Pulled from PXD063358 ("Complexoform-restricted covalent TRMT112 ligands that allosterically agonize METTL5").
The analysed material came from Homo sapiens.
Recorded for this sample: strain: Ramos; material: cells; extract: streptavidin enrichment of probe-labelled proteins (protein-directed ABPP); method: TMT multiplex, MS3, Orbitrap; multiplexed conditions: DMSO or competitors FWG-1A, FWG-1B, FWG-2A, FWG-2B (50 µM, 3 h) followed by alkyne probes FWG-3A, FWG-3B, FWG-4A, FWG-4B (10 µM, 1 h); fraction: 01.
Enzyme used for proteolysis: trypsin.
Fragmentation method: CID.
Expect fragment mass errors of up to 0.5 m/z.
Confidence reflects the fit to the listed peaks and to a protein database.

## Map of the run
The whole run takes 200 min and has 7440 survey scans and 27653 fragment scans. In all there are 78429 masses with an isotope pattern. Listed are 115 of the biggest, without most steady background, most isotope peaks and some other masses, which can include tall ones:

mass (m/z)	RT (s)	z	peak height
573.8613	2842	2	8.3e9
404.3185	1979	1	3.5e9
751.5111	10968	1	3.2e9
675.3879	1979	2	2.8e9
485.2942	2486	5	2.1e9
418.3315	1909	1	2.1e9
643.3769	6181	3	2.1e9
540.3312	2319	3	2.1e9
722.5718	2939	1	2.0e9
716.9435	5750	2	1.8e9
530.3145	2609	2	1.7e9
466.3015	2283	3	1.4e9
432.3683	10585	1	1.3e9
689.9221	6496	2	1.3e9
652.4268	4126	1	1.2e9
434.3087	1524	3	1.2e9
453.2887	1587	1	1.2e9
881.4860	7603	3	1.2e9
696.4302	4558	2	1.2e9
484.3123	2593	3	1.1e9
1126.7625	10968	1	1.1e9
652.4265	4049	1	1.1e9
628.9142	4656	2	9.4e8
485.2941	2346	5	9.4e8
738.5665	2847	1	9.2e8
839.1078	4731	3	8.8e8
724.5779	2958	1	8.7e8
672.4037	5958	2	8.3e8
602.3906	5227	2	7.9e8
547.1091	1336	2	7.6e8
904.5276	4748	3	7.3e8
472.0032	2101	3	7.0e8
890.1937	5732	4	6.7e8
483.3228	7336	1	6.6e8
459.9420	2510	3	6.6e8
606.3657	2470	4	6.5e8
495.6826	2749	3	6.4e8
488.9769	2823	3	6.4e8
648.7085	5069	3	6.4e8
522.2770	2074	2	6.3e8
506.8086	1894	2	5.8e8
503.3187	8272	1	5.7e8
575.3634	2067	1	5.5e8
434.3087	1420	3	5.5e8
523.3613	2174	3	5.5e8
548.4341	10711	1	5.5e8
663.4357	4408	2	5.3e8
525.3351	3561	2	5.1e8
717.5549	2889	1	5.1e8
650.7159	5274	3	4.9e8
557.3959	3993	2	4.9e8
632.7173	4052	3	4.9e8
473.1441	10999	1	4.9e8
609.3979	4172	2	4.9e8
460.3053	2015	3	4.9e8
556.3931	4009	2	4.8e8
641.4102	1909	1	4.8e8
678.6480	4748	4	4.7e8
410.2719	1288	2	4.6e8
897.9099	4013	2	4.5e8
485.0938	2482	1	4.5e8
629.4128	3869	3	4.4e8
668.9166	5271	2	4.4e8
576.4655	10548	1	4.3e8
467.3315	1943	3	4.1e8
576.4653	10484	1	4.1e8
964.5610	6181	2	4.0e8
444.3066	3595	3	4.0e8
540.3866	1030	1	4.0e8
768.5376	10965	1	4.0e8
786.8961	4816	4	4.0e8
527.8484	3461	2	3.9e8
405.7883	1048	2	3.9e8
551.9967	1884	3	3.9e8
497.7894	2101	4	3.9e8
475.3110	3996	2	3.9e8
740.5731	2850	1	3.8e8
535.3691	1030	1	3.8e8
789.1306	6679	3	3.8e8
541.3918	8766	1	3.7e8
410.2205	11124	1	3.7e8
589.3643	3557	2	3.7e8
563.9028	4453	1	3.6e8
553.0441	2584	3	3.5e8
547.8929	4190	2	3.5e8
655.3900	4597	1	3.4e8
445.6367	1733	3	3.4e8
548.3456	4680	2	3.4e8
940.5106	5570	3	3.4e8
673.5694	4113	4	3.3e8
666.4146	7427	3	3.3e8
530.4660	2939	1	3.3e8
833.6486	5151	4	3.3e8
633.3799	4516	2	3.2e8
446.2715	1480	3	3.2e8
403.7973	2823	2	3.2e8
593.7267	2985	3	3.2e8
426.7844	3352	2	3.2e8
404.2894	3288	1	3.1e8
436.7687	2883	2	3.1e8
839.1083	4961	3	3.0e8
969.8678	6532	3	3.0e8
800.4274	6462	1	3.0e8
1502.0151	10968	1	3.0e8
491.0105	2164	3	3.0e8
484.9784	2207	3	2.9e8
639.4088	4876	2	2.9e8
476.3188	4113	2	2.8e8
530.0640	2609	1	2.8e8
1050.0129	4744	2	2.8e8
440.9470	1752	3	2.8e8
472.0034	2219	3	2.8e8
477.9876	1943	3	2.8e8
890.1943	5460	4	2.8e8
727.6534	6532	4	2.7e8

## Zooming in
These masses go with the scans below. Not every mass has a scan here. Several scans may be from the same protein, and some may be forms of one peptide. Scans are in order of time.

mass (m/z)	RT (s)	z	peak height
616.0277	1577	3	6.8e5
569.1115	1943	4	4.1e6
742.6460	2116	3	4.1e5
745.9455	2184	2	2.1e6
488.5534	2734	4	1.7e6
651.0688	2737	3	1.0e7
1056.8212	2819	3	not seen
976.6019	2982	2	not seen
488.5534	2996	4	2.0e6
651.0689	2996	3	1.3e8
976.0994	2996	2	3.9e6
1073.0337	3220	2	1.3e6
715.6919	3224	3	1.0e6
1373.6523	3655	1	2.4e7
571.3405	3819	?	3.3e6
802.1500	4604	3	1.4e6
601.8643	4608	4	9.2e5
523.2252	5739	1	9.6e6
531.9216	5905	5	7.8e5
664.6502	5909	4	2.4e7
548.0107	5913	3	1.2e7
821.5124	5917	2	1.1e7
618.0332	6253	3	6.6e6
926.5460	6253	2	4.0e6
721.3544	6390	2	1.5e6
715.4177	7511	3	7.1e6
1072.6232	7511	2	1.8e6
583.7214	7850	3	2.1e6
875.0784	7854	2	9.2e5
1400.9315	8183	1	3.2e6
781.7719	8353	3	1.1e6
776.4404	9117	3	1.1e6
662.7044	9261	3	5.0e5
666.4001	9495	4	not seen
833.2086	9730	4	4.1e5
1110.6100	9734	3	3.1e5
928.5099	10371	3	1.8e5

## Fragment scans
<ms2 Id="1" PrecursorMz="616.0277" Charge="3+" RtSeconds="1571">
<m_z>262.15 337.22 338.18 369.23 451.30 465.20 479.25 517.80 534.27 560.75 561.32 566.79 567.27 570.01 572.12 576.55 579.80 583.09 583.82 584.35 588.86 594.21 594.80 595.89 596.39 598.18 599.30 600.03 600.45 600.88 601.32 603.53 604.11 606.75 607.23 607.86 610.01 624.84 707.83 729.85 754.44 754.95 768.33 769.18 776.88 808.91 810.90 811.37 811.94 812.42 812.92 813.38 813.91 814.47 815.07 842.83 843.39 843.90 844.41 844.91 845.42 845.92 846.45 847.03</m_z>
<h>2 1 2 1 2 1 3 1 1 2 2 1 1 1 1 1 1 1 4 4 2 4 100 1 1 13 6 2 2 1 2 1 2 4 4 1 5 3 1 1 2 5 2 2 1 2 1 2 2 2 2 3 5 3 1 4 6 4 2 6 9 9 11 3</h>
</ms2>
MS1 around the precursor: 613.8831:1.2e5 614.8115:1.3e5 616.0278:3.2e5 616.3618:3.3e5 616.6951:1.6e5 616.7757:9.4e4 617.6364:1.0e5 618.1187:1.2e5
Fragment assignments:
451.30	y1
598.18	y2
624.84	b5++
599.30	y2 M+1
Suggested sequence: [TMTpro]-K[TMTpro]GYYQM[Oxidation]K[TMTpro]
Chance of being right: 0.90
Protein: Tyrosine-protein kinase SYK (SYK, P43405)

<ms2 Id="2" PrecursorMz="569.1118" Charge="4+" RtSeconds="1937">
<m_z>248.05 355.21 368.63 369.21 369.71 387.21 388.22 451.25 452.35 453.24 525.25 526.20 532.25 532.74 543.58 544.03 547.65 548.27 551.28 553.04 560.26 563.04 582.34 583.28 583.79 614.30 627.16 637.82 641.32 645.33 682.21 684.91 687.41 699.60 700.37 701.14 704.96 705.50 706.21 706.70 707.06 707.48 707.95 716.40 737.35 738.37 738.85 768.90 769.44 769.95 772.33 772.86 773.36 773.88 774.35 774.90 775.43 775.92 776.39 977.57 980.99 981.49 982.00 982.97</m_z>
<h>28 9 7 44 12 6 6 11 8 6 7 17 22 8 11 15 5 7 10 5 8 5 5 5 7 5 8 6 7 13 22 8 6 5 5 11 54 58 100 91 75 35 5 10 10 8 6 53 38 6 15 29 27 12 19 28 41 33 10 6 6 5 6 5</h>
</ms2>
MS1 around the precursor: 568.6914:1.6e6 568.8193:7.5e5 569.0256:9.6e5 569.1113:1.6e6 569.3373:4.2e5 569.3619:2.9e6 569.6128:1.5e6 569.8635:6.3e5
Fragment assignments:
451.25	y1
548.27	y2
645.33	y3
641.32	y10++
684.91	y11++
768.90	y13++
369.21	b1++
637.82	b8++
687.41	b9++
544.03	b11+++
737.35	b10++ or b1
Suggested sequence: [TMTpro]-K[TMTpro]PASGPGAVVRPPK[TMTpro]
Chance of being right: 0.90
Protein: RNA exonuclease 4 (REXO4, Q9GZR2)

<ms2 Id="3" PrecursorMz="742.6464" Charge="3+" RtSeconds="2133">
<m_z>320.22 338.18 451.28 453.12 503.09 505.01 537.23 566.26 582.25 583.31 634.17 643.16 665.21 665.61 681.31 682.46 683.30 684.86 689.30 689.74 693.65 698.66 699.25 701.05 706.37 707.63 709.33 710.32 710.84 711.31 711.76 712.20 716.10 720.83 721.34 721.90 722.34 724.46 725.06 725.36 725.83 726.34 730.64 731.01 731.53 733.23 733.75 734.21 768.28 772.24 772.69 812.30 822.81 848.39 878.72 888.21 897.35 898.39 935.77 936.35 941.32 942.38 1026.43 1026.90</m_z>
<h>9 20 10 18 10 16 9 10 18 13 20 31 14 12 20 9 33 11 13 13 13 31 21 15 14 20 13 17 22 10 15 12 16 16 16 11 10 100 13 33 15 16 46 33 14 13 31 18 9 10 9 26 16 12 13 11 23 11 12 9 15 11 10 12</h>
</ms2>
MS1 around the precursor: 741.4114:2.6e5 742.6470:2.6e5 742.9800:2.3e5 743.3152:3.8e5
Fragment assignments:
338.18	y2
453.12	y3
582.25	y4
683.30	y5
812.30	y6
941.32	y7
566.26	b2
681.31	b3
768.28	b4
897.35	b5
643.16	b9++
772.24	b11++
822.81	b12++
1026.43	b15++
698.66	b10-H2O++
665.21	y11++ or y5-H2O
682.46	b3 M+1
898.39	b5 M+1
942.38	y7 M+1
Suggested sequence: [TMTpro]-FNDSEGDDTEETEDYR
Chance of being right: 0.99
Protein: Bcl-2-associated transcription factor 1 (BCLAF1, Q9NYF8)

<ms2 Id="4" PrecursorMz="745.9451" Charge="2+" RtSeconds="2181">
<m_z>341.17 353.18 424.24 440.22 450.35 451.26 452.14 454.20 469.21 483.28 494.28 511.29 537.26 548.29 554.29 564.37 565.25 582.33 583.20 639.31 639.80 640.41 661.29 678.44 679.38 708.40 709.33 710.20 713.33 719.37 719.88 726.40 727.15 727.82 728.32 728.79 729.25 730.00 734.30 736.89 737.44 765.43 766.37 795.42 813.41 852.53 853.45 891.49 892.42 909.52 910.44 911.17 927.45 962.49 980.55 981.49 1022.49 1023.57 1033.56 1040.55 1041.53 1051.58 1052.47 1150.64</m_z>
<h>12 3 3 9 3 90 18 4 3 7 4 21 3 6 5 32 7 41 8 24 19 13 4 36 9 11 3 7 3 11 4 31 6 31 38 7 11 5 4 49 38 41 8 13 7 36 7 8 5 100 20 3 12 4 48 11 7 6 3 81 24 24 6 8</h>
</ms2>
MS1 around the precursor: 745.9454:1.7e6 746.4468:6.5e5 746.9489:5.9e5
Fragment assignments:
451.26	y1
564.37	y2
678.44	y3
765.43	y4
852.53	y5
909.52	y6
980.55	y7
1051.58	y8
1150.64	y9
639.80	y10++
341.17	b3
440.22	b4
511.29	b5
582.33	b6
639.31	b7
726.40	b8
813.41	b9
927.45	b10
1040.55	b11
891.49	y6-H2O
962.49	y7-H2O
1033.56	y8-H2O
494.28	b5-NH3
708.40	b8-H2O
795.42	b9-H2O
1022.49	b11-H2O
483.28	a5
554.29	a6
736.89	parent-H2O++
452.14	y1 M+1
583.20	b6 M+1
679.38	y3 M+1
766.37	y4 M+1
853.45	y5 M+1
981.49	y7 M+1
1041.53	b11 M+1
1052.47	y8 M+1
Suggested sequence: VIQVAAGSSNLK[TMTpro]
Chance of being right: 0.99
Protein: Aldehyde dehydrogenase, mitochondrial (ALDH2, P05091)

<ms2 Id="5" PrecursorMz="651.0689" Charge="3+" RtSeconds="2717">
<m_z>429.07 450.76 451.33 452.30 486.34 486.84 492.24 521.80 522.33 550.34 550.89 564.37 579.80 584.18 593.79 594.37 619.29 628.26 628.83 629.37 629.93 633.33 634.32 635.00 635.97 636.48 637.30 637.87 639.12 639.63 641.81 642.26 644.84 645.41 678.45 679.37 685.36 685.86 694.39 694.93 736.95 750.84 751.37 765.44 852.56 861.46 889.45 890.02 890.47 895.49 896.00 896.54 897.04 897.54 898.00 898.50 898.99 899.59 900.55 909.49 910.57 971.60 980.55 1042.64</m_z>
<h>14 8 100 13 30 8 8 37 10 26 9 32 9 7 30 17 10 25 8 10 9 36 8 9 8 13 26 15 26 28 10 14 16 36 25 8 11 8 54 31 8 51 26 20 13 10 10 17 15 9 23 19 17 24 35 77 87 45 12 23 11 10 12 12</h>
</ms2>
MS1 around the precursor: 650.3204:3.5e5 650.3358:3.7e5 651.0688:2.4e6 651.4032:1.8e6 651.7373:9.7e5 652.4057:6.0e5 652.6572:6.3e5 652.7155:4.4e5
Compared with scan 4, the neutral mass is about 460.31 Da heavier. Recurring here: scan 4's y1, y2, y3, y4, y5, y6 and y7. Shifted by that mass: scan 4's b5 to 971.60 (b6 here), b6 to 1042.64 (b7 here).
Fragment assignments:
451.33	y1
564.37	y2
678.45	y3
765.44	y4
852.56	y5
909.49	y6
980.55	y7
450.76	b5++
971.60	b6
486.34	b6++
1042.64	b7
521.80	b7++
550.34	b8++
593.79	b9++
637.30	b10++
694.39	b11++
750.84	b12++
452.30	y1 M+1
679.37	y3 M+1
910.57	y6 M+1
Suggested sequence: [TMTpro]-RVIQVAAGSSNLK[TMTpro]
Chance of being right: 0.99
Protein: Aldehyde dehydrogenase, mitochondrial (ALDH2, P05091)

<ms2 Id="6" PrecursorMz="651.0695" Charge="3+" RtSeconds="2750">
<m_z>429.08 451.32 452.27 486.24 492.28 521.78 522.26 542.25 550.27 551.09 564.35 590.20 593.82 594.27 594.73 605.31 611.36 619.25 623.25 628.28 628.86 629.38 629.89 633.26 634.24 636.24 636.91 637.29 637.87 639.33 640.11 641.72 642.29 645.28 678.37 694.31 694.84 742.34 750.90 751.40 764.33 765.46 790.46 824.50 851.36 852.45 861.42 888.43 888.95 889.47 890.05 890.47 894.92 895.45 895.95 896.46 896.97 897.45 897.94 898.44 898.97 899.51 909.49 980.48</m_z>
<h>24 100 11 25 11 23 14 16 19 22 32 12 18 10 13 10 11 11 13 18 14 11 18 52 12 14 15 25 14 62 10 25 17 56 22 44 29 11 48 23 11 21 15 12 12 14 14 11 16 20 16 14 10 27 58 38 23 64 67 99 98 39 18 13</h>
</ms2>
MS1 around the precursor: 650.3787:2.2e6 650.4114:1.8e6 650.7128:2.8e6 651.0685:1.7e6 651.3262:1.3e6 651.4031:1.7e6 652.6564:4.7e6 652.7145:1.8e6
Same precursor as scan 5. Recurring here: that scan's b12++, y1, y2, y3, y4, y5, y6 and y7.
Fragment assignments:
451.32	y1
564.35	y2
678.37	y3
765.46	y4
852.45	y5
909.49	y6
980.48	y7
486.24	b6++
521.78	b7++
550.27	b8++
593.82	b9++
637.29	b10++
694.31	b11++
750.90	b12++
452.27	y1 M+1
Suggested sequence: [TMTpro]-RVIQVAAGSSNLK[TMTpro]
Chance of being right: 0.99
Protein: Aldehyde dehydrogenase, mitochondrial (ALDH2, P05091)

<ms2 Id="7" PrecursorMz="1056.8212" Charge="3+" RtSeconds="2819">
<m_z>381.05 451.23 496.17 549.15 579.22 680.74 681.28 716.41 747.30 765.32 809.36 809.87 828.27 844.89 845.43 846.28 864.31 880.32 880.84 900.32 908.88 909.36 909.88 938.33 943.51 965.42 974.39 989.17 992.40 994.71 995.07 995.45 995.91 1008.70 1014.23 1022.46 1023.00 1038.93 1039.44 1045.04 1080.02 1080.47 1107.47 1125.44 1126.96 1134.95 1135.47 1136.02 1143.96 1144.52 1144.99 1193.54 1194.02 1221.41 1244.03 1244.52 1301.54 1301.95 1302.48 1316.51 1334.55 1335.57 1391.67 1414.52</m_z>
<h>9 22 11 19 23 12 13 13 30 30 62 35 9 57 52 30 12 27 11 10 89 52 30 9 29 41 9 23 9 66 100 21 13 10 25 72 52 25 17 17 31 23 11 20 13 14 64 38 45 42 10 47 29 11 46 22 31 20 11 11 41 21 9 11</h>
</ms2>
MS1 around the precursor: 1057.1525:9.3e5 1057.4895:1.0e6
Fragment assignments:
451.23	y1
579.22	y2
716.41	y3
845.43	y4
974.39	y5
809.36	y11++
844.89	y12++
880.32	y13++
908.88	y14++
965.42	y15++
1022.46	y16++
1080.02	y17++
1143.96	y18++
1193.54	y19++
1244.03	y20++
1301.54	y21++
1414.52	y23++
995.07	y25+++
1125.44	b11
549.15	b6-H2O
765.32	b8-H2O
864.31	b9-H2O
992.40	b10-H2O
1107.47	b11-H2O
1221.41	b12-H2O
846.28	y4 M+1
Suggested sequence: EGPGPEDTVQDNLGAAGAEEEQEEHQK[TMTpro]
Chance of being right: 0.99
Protein: Lymphocyte-specific protein 1 (LSP1, P33241)

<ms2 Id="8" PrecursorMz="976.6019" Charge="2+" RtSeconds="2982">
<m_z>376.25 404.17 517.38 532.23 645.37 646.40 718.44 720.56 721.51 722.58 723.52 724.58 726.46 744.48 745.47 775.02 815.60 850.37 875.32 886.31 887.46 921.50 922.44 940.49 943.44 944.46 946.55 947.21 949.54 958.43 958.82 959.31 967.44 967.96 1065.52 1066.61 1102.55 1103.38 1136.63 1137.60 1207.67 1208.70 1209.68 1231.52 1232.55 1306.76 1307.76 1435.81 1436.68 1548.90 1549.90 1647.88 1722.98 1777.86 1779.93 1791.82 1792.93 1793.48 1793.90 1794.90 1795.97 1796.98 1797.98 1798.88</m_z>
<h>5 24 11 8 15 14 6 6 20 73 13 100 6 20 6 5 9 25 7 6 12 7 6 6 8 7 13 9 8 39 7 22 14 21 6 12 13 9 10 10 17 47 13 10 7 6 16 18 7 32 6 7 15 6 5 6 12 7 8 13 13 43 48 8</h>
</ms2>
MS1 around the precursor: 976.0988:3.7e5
Fragment assignments:
720.56	y3
1066.61	y7
1137.60	y8
1208.70	y9
1307.76	y10
1435.81	y11
718.44	y11++
1548.90	y12
775.02	y12++
404.17	b1
517.38	b2
645.37	b3
744.48	b4
815.60	b5
943.44	b7
726.46	b4-H2O
376.25	a1
967.44	parent-H2O++
745.47	b4 M+1
1209.68	y9 M+1
1436.68	y11 M+1
1549.90	y12 M+1
Suggested sequence: [TMTpro]-VIQVAAGSSN[Deamidated]LK[TMTpro]R
Chance of being right: 0.70
Could also be: [TMTpro]-VIQVAAGSSNLK[TMTpro]R as its M+1 isotope (0.15)
The 1 Da shift has two readings: isotope or deamidation.
Protein: Aldehyde dehydrogenase, mitochondrial (ALDH2, P05091)

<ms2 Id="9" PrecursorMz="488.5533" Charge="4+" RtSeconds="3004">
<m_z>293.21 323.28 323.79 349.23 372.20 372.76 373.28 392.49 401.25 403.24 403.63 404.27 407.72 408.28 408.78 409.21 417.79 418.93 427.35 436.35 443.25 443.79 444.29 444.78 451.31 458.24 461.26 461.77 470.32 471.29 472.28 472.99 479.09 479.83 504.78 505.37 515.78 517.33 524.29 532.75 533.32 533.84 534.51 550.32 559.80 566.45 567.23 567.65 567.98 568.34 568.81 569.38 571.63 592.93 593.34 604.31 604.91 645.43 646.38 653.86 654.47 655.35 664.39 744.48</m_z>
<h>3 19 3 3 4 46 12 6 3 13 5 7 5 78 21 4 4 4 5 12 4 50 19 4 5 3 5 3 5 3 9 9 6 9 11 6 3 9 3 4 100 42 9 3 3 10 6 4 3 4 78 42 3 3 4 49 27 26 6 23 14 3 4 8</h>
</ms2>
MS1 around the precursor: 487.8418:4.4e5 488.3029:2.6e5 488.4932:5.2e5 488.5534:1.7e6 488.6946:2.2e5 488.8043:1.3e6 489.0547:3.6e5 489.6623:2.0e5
Fragment assignments:
504.78	y6++
533.32	y7++
568.81	y8++
604.31	y9++
653.86	y10++
436.35	y10+++
517.33	b2
645.43	b3
744.48	b4
443.79	b6++
472.28	b7++
646.38	b3 M+1
Suggested sequence: [TMTpro]-VIQVAAGSSNLK[TMTpro]R
Chance of being right: 0.99
Protein: Aldehyde dehydrogenase, mitochondrial (ALDH2, P05091)

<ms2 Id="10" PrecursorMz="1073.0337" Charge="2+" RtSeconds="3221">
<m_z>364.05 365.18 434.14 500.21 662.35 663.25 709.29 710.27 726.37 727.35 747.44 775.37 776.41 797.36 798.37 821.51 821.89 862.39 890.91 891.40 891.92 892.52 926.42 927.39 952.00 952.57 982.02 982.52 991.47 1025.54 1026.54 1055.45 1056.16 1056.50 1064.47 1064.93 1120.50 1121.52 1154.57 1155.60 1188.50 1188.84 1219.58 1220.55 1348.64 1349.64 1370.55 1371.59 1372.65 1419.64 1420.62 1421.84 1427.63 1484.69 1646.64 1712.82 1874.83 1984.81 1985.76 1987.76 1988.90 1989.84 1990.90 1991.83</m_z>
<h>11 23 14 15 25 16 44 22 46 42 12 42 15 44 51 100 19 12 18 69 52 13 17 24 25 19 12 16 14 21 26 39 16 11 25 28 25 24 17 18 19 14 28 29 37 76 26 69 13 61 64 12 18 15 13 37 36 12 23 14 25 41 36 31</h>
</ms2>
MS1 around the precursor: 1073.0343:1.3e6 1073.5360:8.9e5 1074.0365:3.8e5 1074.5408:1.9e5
Fragment assignments:
500.21	y4
726.37	y6
797.36	y7
926.42	y8
1025.54	y9
1154.57	y10
1370.55	y12
434.14	b1
662.35	b3
775.37	b4
862.39	b5
991.47	b6
1120.50	b7
1219.58	b8
1348.64	b9
1419.64	b10
709.29	y6-NH3
747.44	a4
1064.93	parent-NH3++
710.27	y6-NH3 M+1
776.41	b4 M+1
1420.62	b10 M+1
Suggested sequence: [TMTpro]-ENNISEEVEAPEVEPR
Chance of being right: 0.99
Protein: mRNA (2'-O-methyladenosine-N(6)-)-methyltransferase (PCIF1, Q9H4Z3)

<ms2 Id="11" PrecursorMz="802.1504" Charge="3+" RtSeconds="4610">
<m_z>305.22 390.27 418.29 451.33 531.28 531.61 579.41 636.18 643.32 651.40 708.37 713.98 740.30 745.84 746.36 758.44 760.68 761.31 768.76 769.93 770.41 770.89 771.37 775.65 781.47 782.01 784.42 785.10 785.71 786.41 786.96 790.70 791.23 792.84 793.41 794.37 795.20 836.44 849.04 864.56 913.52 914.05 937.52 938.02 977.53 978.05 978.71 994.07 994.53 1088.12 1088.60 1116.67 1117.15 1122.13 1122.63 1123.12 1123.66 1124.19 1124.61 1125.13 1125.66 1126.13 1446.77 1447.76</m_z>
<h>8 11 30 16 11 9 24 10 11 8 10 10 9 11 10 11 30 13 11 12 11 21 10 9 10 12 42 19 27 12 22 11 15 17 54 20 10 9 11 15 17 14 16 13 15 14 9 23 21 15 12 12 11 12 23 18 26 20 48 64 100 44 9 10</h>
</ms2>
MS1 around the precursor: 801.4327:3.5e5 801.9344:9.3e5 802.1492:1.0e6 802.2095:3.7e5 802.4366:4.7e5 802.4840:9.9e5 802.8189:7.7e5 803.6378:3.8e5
Fragment assignments:
451.33	y1
579.41	y3
708.37	y4
836.44	y5
713.98	y8++
770.89	y9++
937.52	y12++
994.07	y13++
418.29	b1
864.56	b5
785.10	b9++
849.04	b10++
913.52	b11++
977.53	b13++
390.27	a1
531.28	b2 or b7-H2O++
Suggested sequence: [TMTpro]-ILGYINTGK[TMTpro]QEGAK[TMTpro]
Chance of being right: 0.99
Protein: Aldehyde dehydrogenase, mitochondrial (ALDH2, P05091)

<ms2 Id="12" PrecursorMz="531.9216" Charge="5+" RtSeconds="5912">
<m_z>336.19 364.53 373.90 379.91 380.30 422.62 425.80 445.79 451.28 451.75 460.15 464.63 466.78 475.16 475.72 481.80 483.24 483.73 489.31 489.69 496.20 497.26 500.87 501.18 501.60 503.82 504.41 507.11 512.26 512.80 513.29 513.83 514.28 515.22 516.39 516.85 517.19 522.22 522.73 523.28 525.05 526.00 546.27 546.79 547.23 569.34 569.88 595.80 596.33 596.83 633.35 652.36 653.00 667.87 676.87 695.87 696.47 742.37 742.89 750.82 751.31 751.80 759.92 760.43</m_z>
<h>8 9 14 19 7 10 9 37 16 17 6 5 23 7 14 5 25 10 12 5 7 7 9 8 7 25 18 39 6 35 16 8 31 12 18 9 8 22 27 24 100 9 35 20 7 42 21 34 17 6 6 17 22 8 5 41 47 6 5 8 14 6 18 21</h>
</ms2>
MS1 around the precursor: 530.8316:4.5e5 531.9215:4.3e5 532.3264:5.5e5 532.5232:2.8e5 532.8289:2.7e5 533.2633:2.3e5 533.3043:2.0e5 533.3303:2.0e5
Fragment assignments:
546.27	y10++
595.80	y11++
652.36	y12++
695.87	y13++
759.92	y14++
507.11	y14+++
425.80	b2++
512.80	b4++
569.34	b5++
Suggested sequence: [TMTpro]-K[TMTpro]ISSIQSIVPALEIANAHR
Chance of being right: 0.90
Protein: 60 kDa heat shock protein, mitochondrial (HSPD1, P10809)

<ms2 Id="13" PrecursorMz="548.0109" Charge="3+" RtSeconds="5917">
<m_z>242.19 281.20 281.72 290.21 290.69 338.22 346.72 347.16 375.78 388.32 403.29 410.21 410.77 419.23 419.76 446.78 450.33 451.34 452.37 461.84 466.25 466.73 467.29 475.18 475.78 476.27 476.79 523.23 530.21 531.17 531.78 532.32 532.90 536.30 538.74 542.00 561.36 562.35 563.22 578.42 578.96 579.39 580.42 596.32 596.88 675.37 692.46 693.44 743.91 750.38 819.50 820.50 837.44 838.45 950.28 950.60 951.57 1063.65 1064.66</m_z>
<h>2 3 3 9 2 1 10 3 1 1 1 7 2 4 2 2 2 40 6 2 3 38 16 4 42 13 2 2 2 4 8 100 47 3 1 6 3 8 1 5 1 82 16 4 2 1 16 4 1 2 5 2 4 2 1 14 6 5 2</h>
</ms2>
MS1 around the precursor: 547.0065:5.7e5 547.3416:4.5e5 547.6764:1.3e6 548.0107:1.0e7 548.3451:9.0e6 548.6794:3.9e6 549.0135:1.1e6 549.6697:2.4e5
Fragment assignments:
451.34	y1
579.39	y2
290.21	y2++
692.46	y3
346.72	y3++
837.44	b5
419.23	b5++
950.60	b6
475.78	b6++
1063.65	b7
532.32	b7++
596.32	b8++
561.36	y2-H2O
562.35	y2-NH3
819.50	b5-H2O
410.21	b5-H2O++
466.73	b6-H2O++
452.37	y1 M+1
563.22	y2-NH3 M+1
580.42	y2 M+1
693.44	y3 M+1
838.45	b5 M+1
951.57	b6 M+1
1064.66	b7 M+1
Suggested sequence: [TMTpro]-IGFQSLIQK[TMTpro]
Chance of being right: 0.99
Protein: Myotubularin-related protein 12 (MTMR12, Q9C0I1)

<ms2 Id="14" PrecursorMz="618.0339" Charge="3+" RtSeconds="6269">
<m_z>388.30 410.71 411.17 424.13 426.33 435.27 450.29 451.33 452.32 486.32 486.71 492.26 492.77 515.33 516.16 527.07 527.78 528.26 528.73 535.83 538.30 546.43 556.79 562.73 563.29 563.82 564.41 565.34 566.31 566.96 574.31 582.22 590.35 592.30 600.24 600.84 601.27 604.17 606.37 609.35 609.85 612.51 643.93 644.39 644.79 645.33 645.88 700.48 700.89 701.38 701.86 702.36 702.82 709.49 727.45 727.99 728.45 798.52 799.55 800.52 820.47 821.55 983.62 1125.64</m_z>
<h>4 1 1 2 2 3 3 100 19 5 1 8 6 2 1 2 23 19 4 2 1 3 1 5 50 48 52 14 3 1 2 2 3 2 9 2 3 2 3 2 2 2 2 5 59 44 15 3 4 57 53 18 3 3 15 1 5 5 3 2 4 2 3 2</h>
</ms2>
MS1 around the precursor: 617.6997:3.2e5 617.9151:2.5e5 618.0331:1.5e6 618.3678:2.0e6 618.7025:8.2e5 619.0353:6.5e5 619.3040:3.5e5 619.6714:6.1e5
Fragment assignments:
451.33	y1
564.41	y2
727.45	y3
798.52	y4
435.27	y5++
820.47	b5
983.62	b6
492.26	b6++
527.78	b7++
1125.64	b8
563.29	b8++
644.79	b9++
701.38	b10++
546.43	y2-H2O
709.49	y3-H2O
452.32	y1 M+1
565.34	y2 M+1
799.55	y4 M+1
821.55	b5 M+1
Suggested sequence: [TMTpro]-YGPVVYAAYLK[TMTpro]
Chance of being right: 0.99
Protein: Regulator of G-protein signaling 13 (RGS13, O14921)

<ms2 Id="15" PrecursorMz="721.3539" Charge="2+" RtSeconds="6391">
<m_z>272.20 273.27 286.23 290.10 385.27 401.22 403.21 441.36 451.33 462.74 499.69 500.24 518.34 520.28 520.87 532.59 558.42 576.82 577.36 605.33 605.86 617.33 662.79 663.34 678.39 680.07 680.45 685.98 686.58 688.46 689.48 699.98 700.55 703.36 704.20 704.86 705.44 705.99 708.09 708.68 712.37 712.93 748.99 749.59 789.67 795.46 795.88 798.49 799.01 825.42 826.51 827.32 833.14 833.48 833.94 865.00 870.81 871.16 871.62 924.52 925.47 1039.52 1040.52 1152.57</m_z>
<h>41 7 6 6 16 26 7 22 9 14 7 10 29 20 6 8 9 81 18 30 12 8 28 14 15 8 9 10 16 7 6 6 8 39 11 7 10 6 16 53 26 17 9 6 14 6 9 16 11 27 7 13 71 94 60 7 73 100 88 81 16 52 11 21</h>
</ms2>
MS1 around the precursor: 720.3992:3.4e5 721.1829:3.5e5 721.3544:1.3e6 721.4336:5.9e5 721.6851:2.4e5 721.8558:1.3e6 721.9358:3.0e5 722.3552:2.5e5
Fragment assignments:
290.10	y3
403.21	y4
518.34	y5
617.33	y6
678.39	b3
825.42	b4
924.52	b5
1039.52	b6
1152.57	b7
272.20	y3-H2O
385.27	y4-H2O
500.24	y5-H2O
712.37	parent-H2O++
826.51	b4 M+1
925.47	b5 M+1
1040.52	b6 M+1
Suggested sequence: [TMTpro]-EDEFVDLGDV
Chance of being right: 0.99
Protein: Myotubularin-related protein 12 (MTMR12, Q9C0I1)

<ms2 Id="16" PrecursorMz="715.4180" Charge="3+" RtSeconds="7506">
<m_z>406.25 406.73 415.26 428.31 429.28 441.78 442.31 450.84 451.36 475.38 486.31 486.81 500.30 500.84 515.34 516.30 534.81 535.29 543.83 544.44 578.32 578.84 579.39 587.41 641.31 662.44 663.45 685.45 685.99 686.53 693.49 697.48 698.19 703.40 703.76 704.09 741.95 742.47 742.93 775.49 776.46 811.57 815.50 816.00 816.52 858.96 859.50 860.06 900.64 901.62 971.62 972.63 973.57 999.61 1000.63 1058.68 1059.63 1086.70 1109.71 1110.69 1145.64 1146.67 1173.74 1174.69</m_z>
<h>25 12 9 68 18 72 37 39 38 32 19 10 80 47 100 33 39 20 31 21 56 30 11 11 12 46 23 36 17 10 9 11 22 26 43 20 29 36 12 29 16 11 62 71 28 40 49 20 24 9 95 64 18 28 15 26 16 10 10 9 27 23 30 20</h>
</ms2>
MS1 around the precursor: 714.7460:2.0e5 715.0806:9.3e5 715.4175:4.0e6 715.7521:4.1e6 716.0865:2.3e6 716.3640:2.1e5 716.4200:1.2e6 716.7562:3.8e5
Fragment assignments:
428.31	y4
515.34	y5
662.44	y6
775.49	y7
971.62	y9
486.31	y9++
1058.68	y10
1145.64	y11
475.38	b2
742.47	b5
900.64	b7
999.61	b8
1086.70	b9
543.83	b9++
1173.74	b10
587.41	b10++
741.95	b13++
815.50	b14++
859.50	b15++
811.57	b6-H2O
544.44	a3
685.45	b12++ or b4
429.28	y4 M+1
516.30	y5 M+1
663.45	y6 M+1
776.46	y7 M+1
901.62	b7 M+1
972.63	y9 M+1
1000.63	b8 M+1
1059.63	y10 M+1
1146.67	y11 M+1
1174.69	b10 M+1
Suggested sequence: [TMTpro]-GLPLGSAVSSPVLFSPVGR
Chance of being right: 0.99
Protein: Nuclear pore complex protein Nup133 (NUP133, Q8WUM0)

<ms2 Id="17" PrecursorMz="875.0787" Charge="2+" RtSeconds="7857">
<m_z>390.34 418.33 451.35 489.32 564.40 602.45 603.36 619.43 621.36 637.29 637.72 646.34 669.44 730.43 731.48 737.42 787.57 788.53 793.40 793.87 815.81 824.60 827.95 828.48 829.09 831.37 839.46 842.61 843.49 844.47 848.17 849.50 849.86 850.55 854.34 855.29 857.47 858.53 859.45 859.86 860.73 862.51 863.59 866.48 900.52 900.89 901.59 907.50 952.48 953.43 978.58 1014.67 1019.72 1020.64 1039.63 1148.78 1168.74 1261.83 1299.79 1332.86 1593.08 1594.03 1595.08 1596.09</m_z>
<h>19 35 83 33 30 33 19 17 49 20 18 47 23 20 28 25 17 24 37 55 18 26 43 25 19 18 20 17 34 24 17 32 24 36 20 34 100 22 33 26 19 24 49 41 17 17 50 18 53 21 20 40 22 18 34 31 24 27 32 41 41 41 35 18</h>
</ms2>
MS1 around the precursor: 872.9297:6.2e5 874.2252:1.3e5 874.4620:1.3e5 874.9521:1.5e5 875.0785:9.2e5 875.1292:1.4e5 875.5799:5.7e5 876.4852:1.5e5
Fragment assignments:
451.35	y1
564.40	y2
849.50	y5
1019.72	y7
418.33	b1
489.32	b2
602.45	b3
730.43	b4
787.57	b5
900.52	b6
1168.74	b9-NH3
390.34	a1
866.48	parent-H2O++
Suggested sequence: [TMTpro]-IAIQGIITAIK[TMTpro]
Chance of being right: 0.99
Protein: RPA-related protein RADX (RADX, Q6NSI4)

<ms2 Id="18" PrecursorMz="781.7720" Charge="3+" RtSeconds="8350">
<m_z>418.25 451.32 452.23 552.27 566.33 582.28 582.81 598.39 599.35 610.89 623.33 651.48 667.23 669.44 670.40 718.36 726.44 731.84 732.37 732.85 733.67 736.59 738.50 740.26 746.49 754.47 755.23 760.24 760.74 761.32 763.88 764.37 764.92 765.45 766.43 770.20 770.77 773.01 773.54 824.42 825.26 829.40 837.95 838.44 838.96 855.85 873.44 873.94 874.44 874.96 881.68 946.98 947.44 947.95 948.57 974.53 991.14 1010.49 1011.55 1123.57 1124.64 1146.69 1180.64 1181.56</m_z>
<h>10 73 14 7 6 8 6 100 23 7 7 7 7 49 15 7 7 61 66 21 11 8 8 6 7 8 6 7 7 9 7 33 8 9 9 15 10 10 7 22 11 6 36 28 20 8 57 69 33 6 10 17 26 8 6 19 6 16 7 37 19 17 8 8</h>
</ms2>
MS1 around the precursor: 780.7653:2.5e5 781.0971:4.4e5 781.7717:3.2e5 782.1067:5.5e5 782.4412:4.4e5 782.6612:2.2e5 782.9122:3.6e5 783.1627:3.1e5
Fragment assignments:
451.32	y1
598.39	y2
669.44	y3
881.68	y5
610.89	y9++
760.74	y11++
824.42	b5
1010.49	b6
1123.57	b7
1180.64	b8
732.37	b11++
837.95	b13++
873.94	b14++
947.44	b15++
651.48	y3-H2O
1146.69	y8-NH3
599.35	y2 M+1
670.40	y3 M+1
825.26	b5 M+1
1011.55	b6 M+1
1124.64	b7 M+1
Suggested sequence: [TMTpro]-M[Oxidation]DGSIWLGPNAVLAFK[TMTpro]
Chance of being right: 0.99
Protein: L-2-hydroxyglutarate dehydrogenase, mitochondrial (L2HGDH, Q9H9P8)

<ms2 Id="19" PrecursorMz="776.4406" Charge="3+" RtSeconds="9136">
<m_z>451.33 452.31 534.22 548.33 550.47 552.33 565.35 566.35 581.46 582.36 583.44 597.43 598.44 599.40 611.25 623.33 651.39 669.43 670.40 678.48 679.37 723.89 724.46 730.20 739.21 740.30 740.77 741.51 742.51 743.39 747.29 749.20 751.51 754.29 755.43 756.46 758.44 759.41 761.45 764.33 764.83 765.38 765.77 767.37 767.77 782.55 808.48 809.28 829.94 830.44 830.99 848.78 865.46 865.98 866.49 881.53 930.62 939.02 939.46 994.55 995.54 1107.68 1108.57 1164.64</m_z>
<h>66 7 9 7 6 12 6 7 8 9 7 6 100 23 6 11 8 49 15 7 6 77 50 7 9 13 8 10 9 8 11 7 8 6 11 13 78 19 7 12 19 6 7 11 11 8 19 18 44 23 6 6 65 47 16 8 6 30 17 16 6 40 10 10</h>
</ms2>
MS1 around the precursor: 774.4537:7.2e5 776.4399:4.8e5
Against scan 18, this peptide measures about 15.99 Da lighter. The peaks in common include that scan's y1, y2, y3 and y5. Moved by the same mass, divided by the ion's charge: scan 18's b5 to 808.48, b6 to 994.55, b7 to 1107.68, b8 to 1164.64, b11++ to 723.89.
Fragment assignments:
451.33	y1
598.44	y2
669.43	y3
782.55	y4
881.53	y5
582.36	y8++
808.48	b5
994.55	b6
1107.68	b7
1164.64	b8
723.89	b11++
829.94	b13++
865.46	b14++
939.02	b15++
452.31	y1 M+1
599.40	y2 M+1
670.40	y3 M+1
995.54	b6 M+1
1108.57	b7 M+1
Suggested sequence: [TMTpro]-MDGSIWLGPNAVLAFK[TMTpro]
Chance of being right: 0.99
Protein: L-2-hydroxyglutarate dehydrogenase, mitochondrial (L2HGDH, Q9H9P8)

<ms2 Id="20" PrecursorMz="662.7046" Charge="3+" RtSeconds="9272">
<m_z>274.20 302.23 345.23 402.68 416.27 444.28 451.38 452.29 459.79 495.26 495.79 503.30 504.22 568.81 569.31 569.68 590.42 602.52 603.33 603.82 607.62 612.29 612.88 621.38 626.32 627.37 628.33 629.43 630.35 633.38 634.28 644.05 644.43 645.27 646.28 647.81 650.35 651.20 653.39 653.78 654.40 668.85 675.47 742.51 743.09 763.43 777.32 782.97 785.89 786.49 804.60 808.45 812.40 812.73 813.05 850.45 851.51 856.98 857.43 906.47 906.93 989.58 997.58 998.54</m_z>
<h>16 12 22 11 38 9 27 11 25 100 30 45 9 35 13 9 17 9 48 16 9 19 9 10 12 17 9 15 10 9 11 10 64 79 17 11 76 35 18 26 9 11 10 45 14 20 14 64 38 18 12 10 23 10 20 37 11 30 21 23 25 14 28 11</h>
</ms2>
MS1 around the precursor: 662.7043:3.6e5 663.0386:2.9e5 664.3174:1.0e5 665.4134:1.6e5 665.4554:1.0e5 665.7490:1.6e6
Fragment assignments:
274.20	y2
345.23	y3
416.27	y4
503.30	y5
650.35	y6
763.43	y7
850.45	y8
997.58	y9
813.05	y15++
675.47	b4
989.58	b7
568.81	b8++
612.29	b9++
668.85	b10++
742.51	b11++
785.89	b12++
856.98	b14++
906.47	b15++
633.38	y6-NH3
603.33	b9-H2O++
504.22	y5 M+1
651.20	y6 M+1
851.51	y8 M+1
998.54	y9 M+1
Suggested sequence: [TMTpro]-GITVENAFSLFSAAVR
Chance of being right: 0.99
Protein: RCC1 and BTB domain-containing protein 1 (RCBTB1, Q8NDN9)

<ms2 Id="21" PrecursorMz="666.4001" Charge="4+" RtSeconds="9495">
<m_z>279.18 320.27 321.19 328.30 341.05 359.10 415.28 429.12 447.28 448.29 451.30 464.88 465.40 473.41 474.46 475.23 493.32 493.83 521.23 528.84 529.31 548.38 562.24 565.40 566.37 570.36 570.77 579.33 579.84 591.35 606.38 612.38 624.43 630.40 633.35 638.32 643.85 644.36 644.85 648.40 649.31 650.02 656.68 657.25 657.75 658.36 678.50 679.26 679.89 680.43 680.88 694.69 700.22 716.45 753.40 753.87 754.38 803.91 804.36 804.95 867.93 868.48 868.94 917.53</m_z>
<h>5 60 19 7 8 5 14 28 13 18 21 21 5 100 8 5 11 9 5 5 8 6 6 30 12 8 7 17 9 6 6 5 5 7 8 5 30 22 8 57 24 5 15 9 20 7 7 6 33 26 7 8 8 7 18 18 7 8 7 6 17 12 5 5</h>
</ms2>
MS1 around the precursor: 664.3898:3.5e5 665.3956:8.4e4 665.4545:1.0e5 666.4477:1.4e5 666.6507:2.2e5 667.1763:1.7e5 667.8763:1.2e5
Fragment assignments:
451.30	y1
565.40	y2
678.50	y3
679.89	y10++
753.40	y11++
803.91	y12++
867.93	y14++
917.53	y15++
716.45	b4
548.38	y2-NH3
643.85	b10-H2O++
566.37	y2 M+1
Suggested sequence: [TMTpro]-AQLVLVGATFPEGVGQLLNK[TMTpro]
Chance of being right: 0.90
Protein: Probable ATP-dependent RNA helicase DDX28 (DDX28, Q9NUL7)

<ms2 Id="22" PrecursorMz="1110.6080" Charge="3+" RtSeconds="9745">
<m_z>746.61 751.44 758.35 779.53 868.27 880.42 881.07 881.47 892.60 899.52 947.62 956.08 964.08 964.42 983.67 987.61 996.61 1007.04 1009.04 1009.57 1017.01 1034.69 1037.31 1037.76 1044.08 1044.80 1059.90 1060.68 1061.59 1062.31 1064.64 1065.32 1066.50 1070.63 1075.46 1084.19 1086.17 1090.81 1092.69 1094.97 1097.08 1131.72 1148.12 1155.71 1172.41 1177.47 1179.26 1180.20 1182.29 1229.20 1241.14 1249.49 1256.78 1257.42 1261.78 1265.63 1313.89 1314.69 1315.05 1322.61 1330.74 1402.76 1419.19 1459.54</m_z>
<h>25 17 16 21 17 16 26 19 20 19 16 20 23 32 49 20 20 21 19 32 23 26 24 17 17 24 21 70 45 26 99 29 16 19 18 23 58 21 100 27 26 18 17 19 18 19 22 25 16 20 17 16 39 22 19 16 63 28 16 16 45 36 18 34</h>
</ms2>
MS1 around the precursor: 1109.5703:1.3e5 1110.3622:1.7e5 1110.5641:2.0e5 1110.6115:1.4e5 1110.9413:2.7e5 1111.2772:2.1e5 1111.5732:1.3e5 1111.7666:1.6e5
Fragment assignments:
779.53	y5
892.60	y6
1060.68	y8
1256.78	y10
1313.89	y11
964.42	y17++
983.67	b6
1070.63	b7
1402.76	b10
1009.04	b16++
1037.76	b17++
1086.17	b18++
1061.59	y8 M+1
Suggested sequence: [TMTpro]-IVGYFVSGC[Carbamidomethyl]DPSIM[Oxidation]GIGPVPAISGALK[TMTpro]
Chance of being right: 0.90
Protein: 3-ketoacyl-CoA thiolase, mitochondrial (ACAA2, P42765)

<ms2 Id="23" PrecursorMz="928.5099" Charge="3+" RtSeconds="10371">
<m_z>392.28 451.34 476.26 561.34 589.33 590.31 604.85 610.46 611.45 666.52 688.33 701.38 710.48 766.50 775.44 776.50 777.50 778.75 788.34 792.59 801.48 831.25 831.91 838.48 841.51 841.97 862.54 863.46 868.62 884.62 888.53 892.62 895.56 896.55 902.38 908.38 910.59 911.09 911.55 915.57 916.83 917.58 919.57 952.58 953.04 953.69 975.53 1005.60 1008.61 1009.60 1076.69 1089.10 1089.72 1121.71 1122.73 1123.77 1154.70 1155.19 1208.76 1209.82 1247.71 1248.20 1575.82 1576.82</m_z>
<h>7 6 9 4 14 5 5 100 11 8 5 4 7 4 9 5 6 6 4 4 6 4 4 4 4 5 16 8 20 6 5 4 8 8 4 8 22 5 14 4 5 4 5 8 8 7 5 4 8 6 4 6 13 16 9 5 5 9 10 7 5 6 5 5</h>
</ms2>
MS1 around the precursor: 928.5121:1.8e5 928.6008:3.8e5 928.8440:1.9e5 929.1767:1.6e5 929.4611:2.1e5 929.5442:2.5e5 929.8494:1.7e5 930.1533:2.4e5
Fragment assignments:
476.26	y3
589.33	y4
688.33	y5
775.44	y6
862.54	y7
975.53	y8
1076.69	y9
1575.82	y14
788.34	y14++
831.91	y15++
888.53	y16++
838.48	b5
895.56	b6
1008.61	b7
1121.71	b8
1208.76	b9
1154.70	b20++
1247.71	b21++
952.58	b16-H2O++
1089.10	b19-H2O++
590.31	y4 M+1
776.50	y6 M+1
863.46	y7 M+1
1009.60	b7 M+1
1122.73	b8 M+1
1209.82	b9 M+1
Suggested sequence: [TMTpro]-VSSLFGILSPSSDLTLSSVLWDR
Chance of being right: 0.99
Protein: Nuclear pore complex protein Nup133 (NUP133, Q8WUM0)

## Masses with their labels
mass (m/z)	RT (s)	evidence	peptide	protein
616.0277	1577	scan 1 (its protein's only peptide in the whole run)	[TMTpro]-K[TMTpro]GYYQM[Oxidation]K[TMTpro]	SYK (rests on one peptide)
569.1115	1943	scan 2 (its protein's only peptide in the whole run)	[TMTpro]-K[TMTpro]PASGPGAVVRPPK[TMTpro]	REXO4 (rests on one peptide)
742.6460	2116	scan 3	[TMTpro]-FNDSEGDDTEETEDYR	BCLAF1
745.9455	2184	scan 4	VIQVAAGSSNLK[TMTpro]	ALDH2
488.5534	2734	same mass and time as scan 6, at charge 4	[TMTpro]-RVIQVAAGSSNLK[TMTpro]	ALDH2
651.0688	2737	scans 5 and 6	[TMTpro]-RVIQVAAGSSNLK[TMTpro]	ALDH2
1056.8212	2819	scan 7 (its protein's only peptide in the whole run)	EGPGPEDTVQDNLGAAGAEEEQEEHQK[TMTpro]	LSP1 (rests on one peptide)
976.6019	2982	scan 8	[TMTpro]-VIQVAAGSSN[Deamidated]LK[TMTpro]R (uncertain)	ALDH2
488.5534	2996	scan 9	[TMTpro]-VIQVAAGSSNLK[TMTpro]R	ALDH2
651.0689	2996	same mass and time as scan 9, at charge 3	[TMTpro]-VIQVAAGSSNLK[TMTpro]R	ALDH2
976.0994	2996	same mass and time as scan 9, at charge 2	[TMTpro]-VIQVAAGSSNLK[TMTpro]R	ALDH2
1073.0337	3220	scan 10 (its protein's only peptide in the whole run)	[TMTpro]-ENNISEEVEAPEVEPR	PCIF1 (rests on one peptide)
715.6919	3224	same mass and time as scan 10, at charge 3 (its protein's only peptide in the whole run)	[TMTpro]-ENNISEEVEAPEVEPR	PCIF1 (rests on one peptide)
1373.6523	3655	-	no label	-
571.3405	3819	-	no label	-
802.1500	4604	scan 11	[TMTpro]-ILGYINTGK[TMTpro]QEGAK[TMTpro]	ALDH2
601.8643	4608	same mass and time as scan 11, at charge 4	[TMTpro]-ILGYINTGK[TMTpro]QEGAK[TMTpro]	ALDH2
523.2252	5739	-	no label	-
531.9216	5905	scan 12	[TMTpro]-K[TMTpro]ISSIQSIVPALEIANAHR	HSPD1
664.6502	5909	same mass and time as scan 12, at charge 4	[TMTpro]-K[TMTpro]ISSIQSIVPALEIANAHR	HSPD1
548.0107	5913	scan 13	[TMTpro]-IGFQSLIQK[TMTpro]	MTMR12
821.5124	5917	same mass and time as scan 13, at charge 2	[TMTpro]-IGFQSLIQK[TMTpro]	MTMR12
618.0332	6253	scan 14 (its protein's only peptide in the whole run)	[TMTpro]-YGPVVYAAYLK[TMTpro]	RGS13 (rests on one peptide)
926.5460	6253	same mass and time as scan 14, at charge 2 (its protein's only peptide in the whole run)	[TMTpro]-YGPVVYAAYLK[TMTpro]	RGS13 (rests on one peptide)
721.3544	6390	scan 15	[TMTpro]-EDEFVDLGDV	MTMR12
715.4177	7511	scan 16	[TMTpro]-GLPLGSAVSSPVLFSPVGR	NUP133
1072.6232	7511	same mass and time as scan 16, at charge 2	[TMTpro]-GLPLGSAVSSPVLFSPVGR	NUP133
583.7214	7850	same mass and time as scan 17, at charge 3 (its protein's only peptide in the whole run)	[TMTpro]-IAIQGIITAIK[TMTpro]	RADX (rests on one peptide)
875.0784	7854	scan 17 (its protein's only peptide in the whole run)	[TMTpro]-IAIQGIITAIK[TMTpro]	RADX (rests on one peptide)
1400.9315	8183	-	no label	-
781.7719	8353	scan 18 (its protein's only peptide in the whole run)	[TMTpro]-M[Oxidation]DGSIWLGPNAVLAFK[TMTpro]	L2HGDH (rests on one peptide)
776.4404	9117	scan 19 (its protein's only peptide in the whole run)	[TMTpro]-MDGSIWLGPNAVLAFK[TMTpro]	L2HGDH (rests on one peptide)
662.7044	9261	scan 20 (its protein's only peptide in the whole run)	[TMTpro]-GITVENAFSLFSAAVR	RCBTB1 (rests on one peptide)
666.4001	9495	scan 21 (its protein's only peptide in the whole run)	[TMTpro]-AQLVLVGATFPEGVGQLLNK[TMTpro]	DDX28 (rests on one peptide)
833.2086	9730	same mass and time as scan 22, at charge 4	[TMTpro]-IVGYFVSGC[Carbamidomethyl]DPSIM[Oxidation]GIGPVPAISGALK[TMTpro]	ACAA2
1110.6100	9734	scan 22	[TMTpro]-IVGYFVSGC[Carbamidomethyl]DPSIM[Oxidation]GIGPVPAISGALK[TMTpro]	ACAA2
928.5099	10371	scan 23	[TMTpro]-VSSLFGILSPSSDLTLSSVLWDR	NUP133

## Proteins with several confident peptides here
- Scans 4, 5, 6, 8, 9 and 11: 4 peptides of Aldehyde dehydrogenase, mitochondrial (ALDH2, P05091). These scans cover residues 268-281 and 370-383 of its 517 residues.
- Scans 13 and 15: 2 peptides of Myotubularin-related protein 12 (MTMR12, Q9C0I1). These scans cover residues 417-425 and 738-747 of its 747 residues.
- Scans 16 and 23: 2 peptides of Nuclear pore complex protein Nup133 (NUP133, Q8WUM0). These scans cover residues 36-54 and 259-281 of its 1156 residues.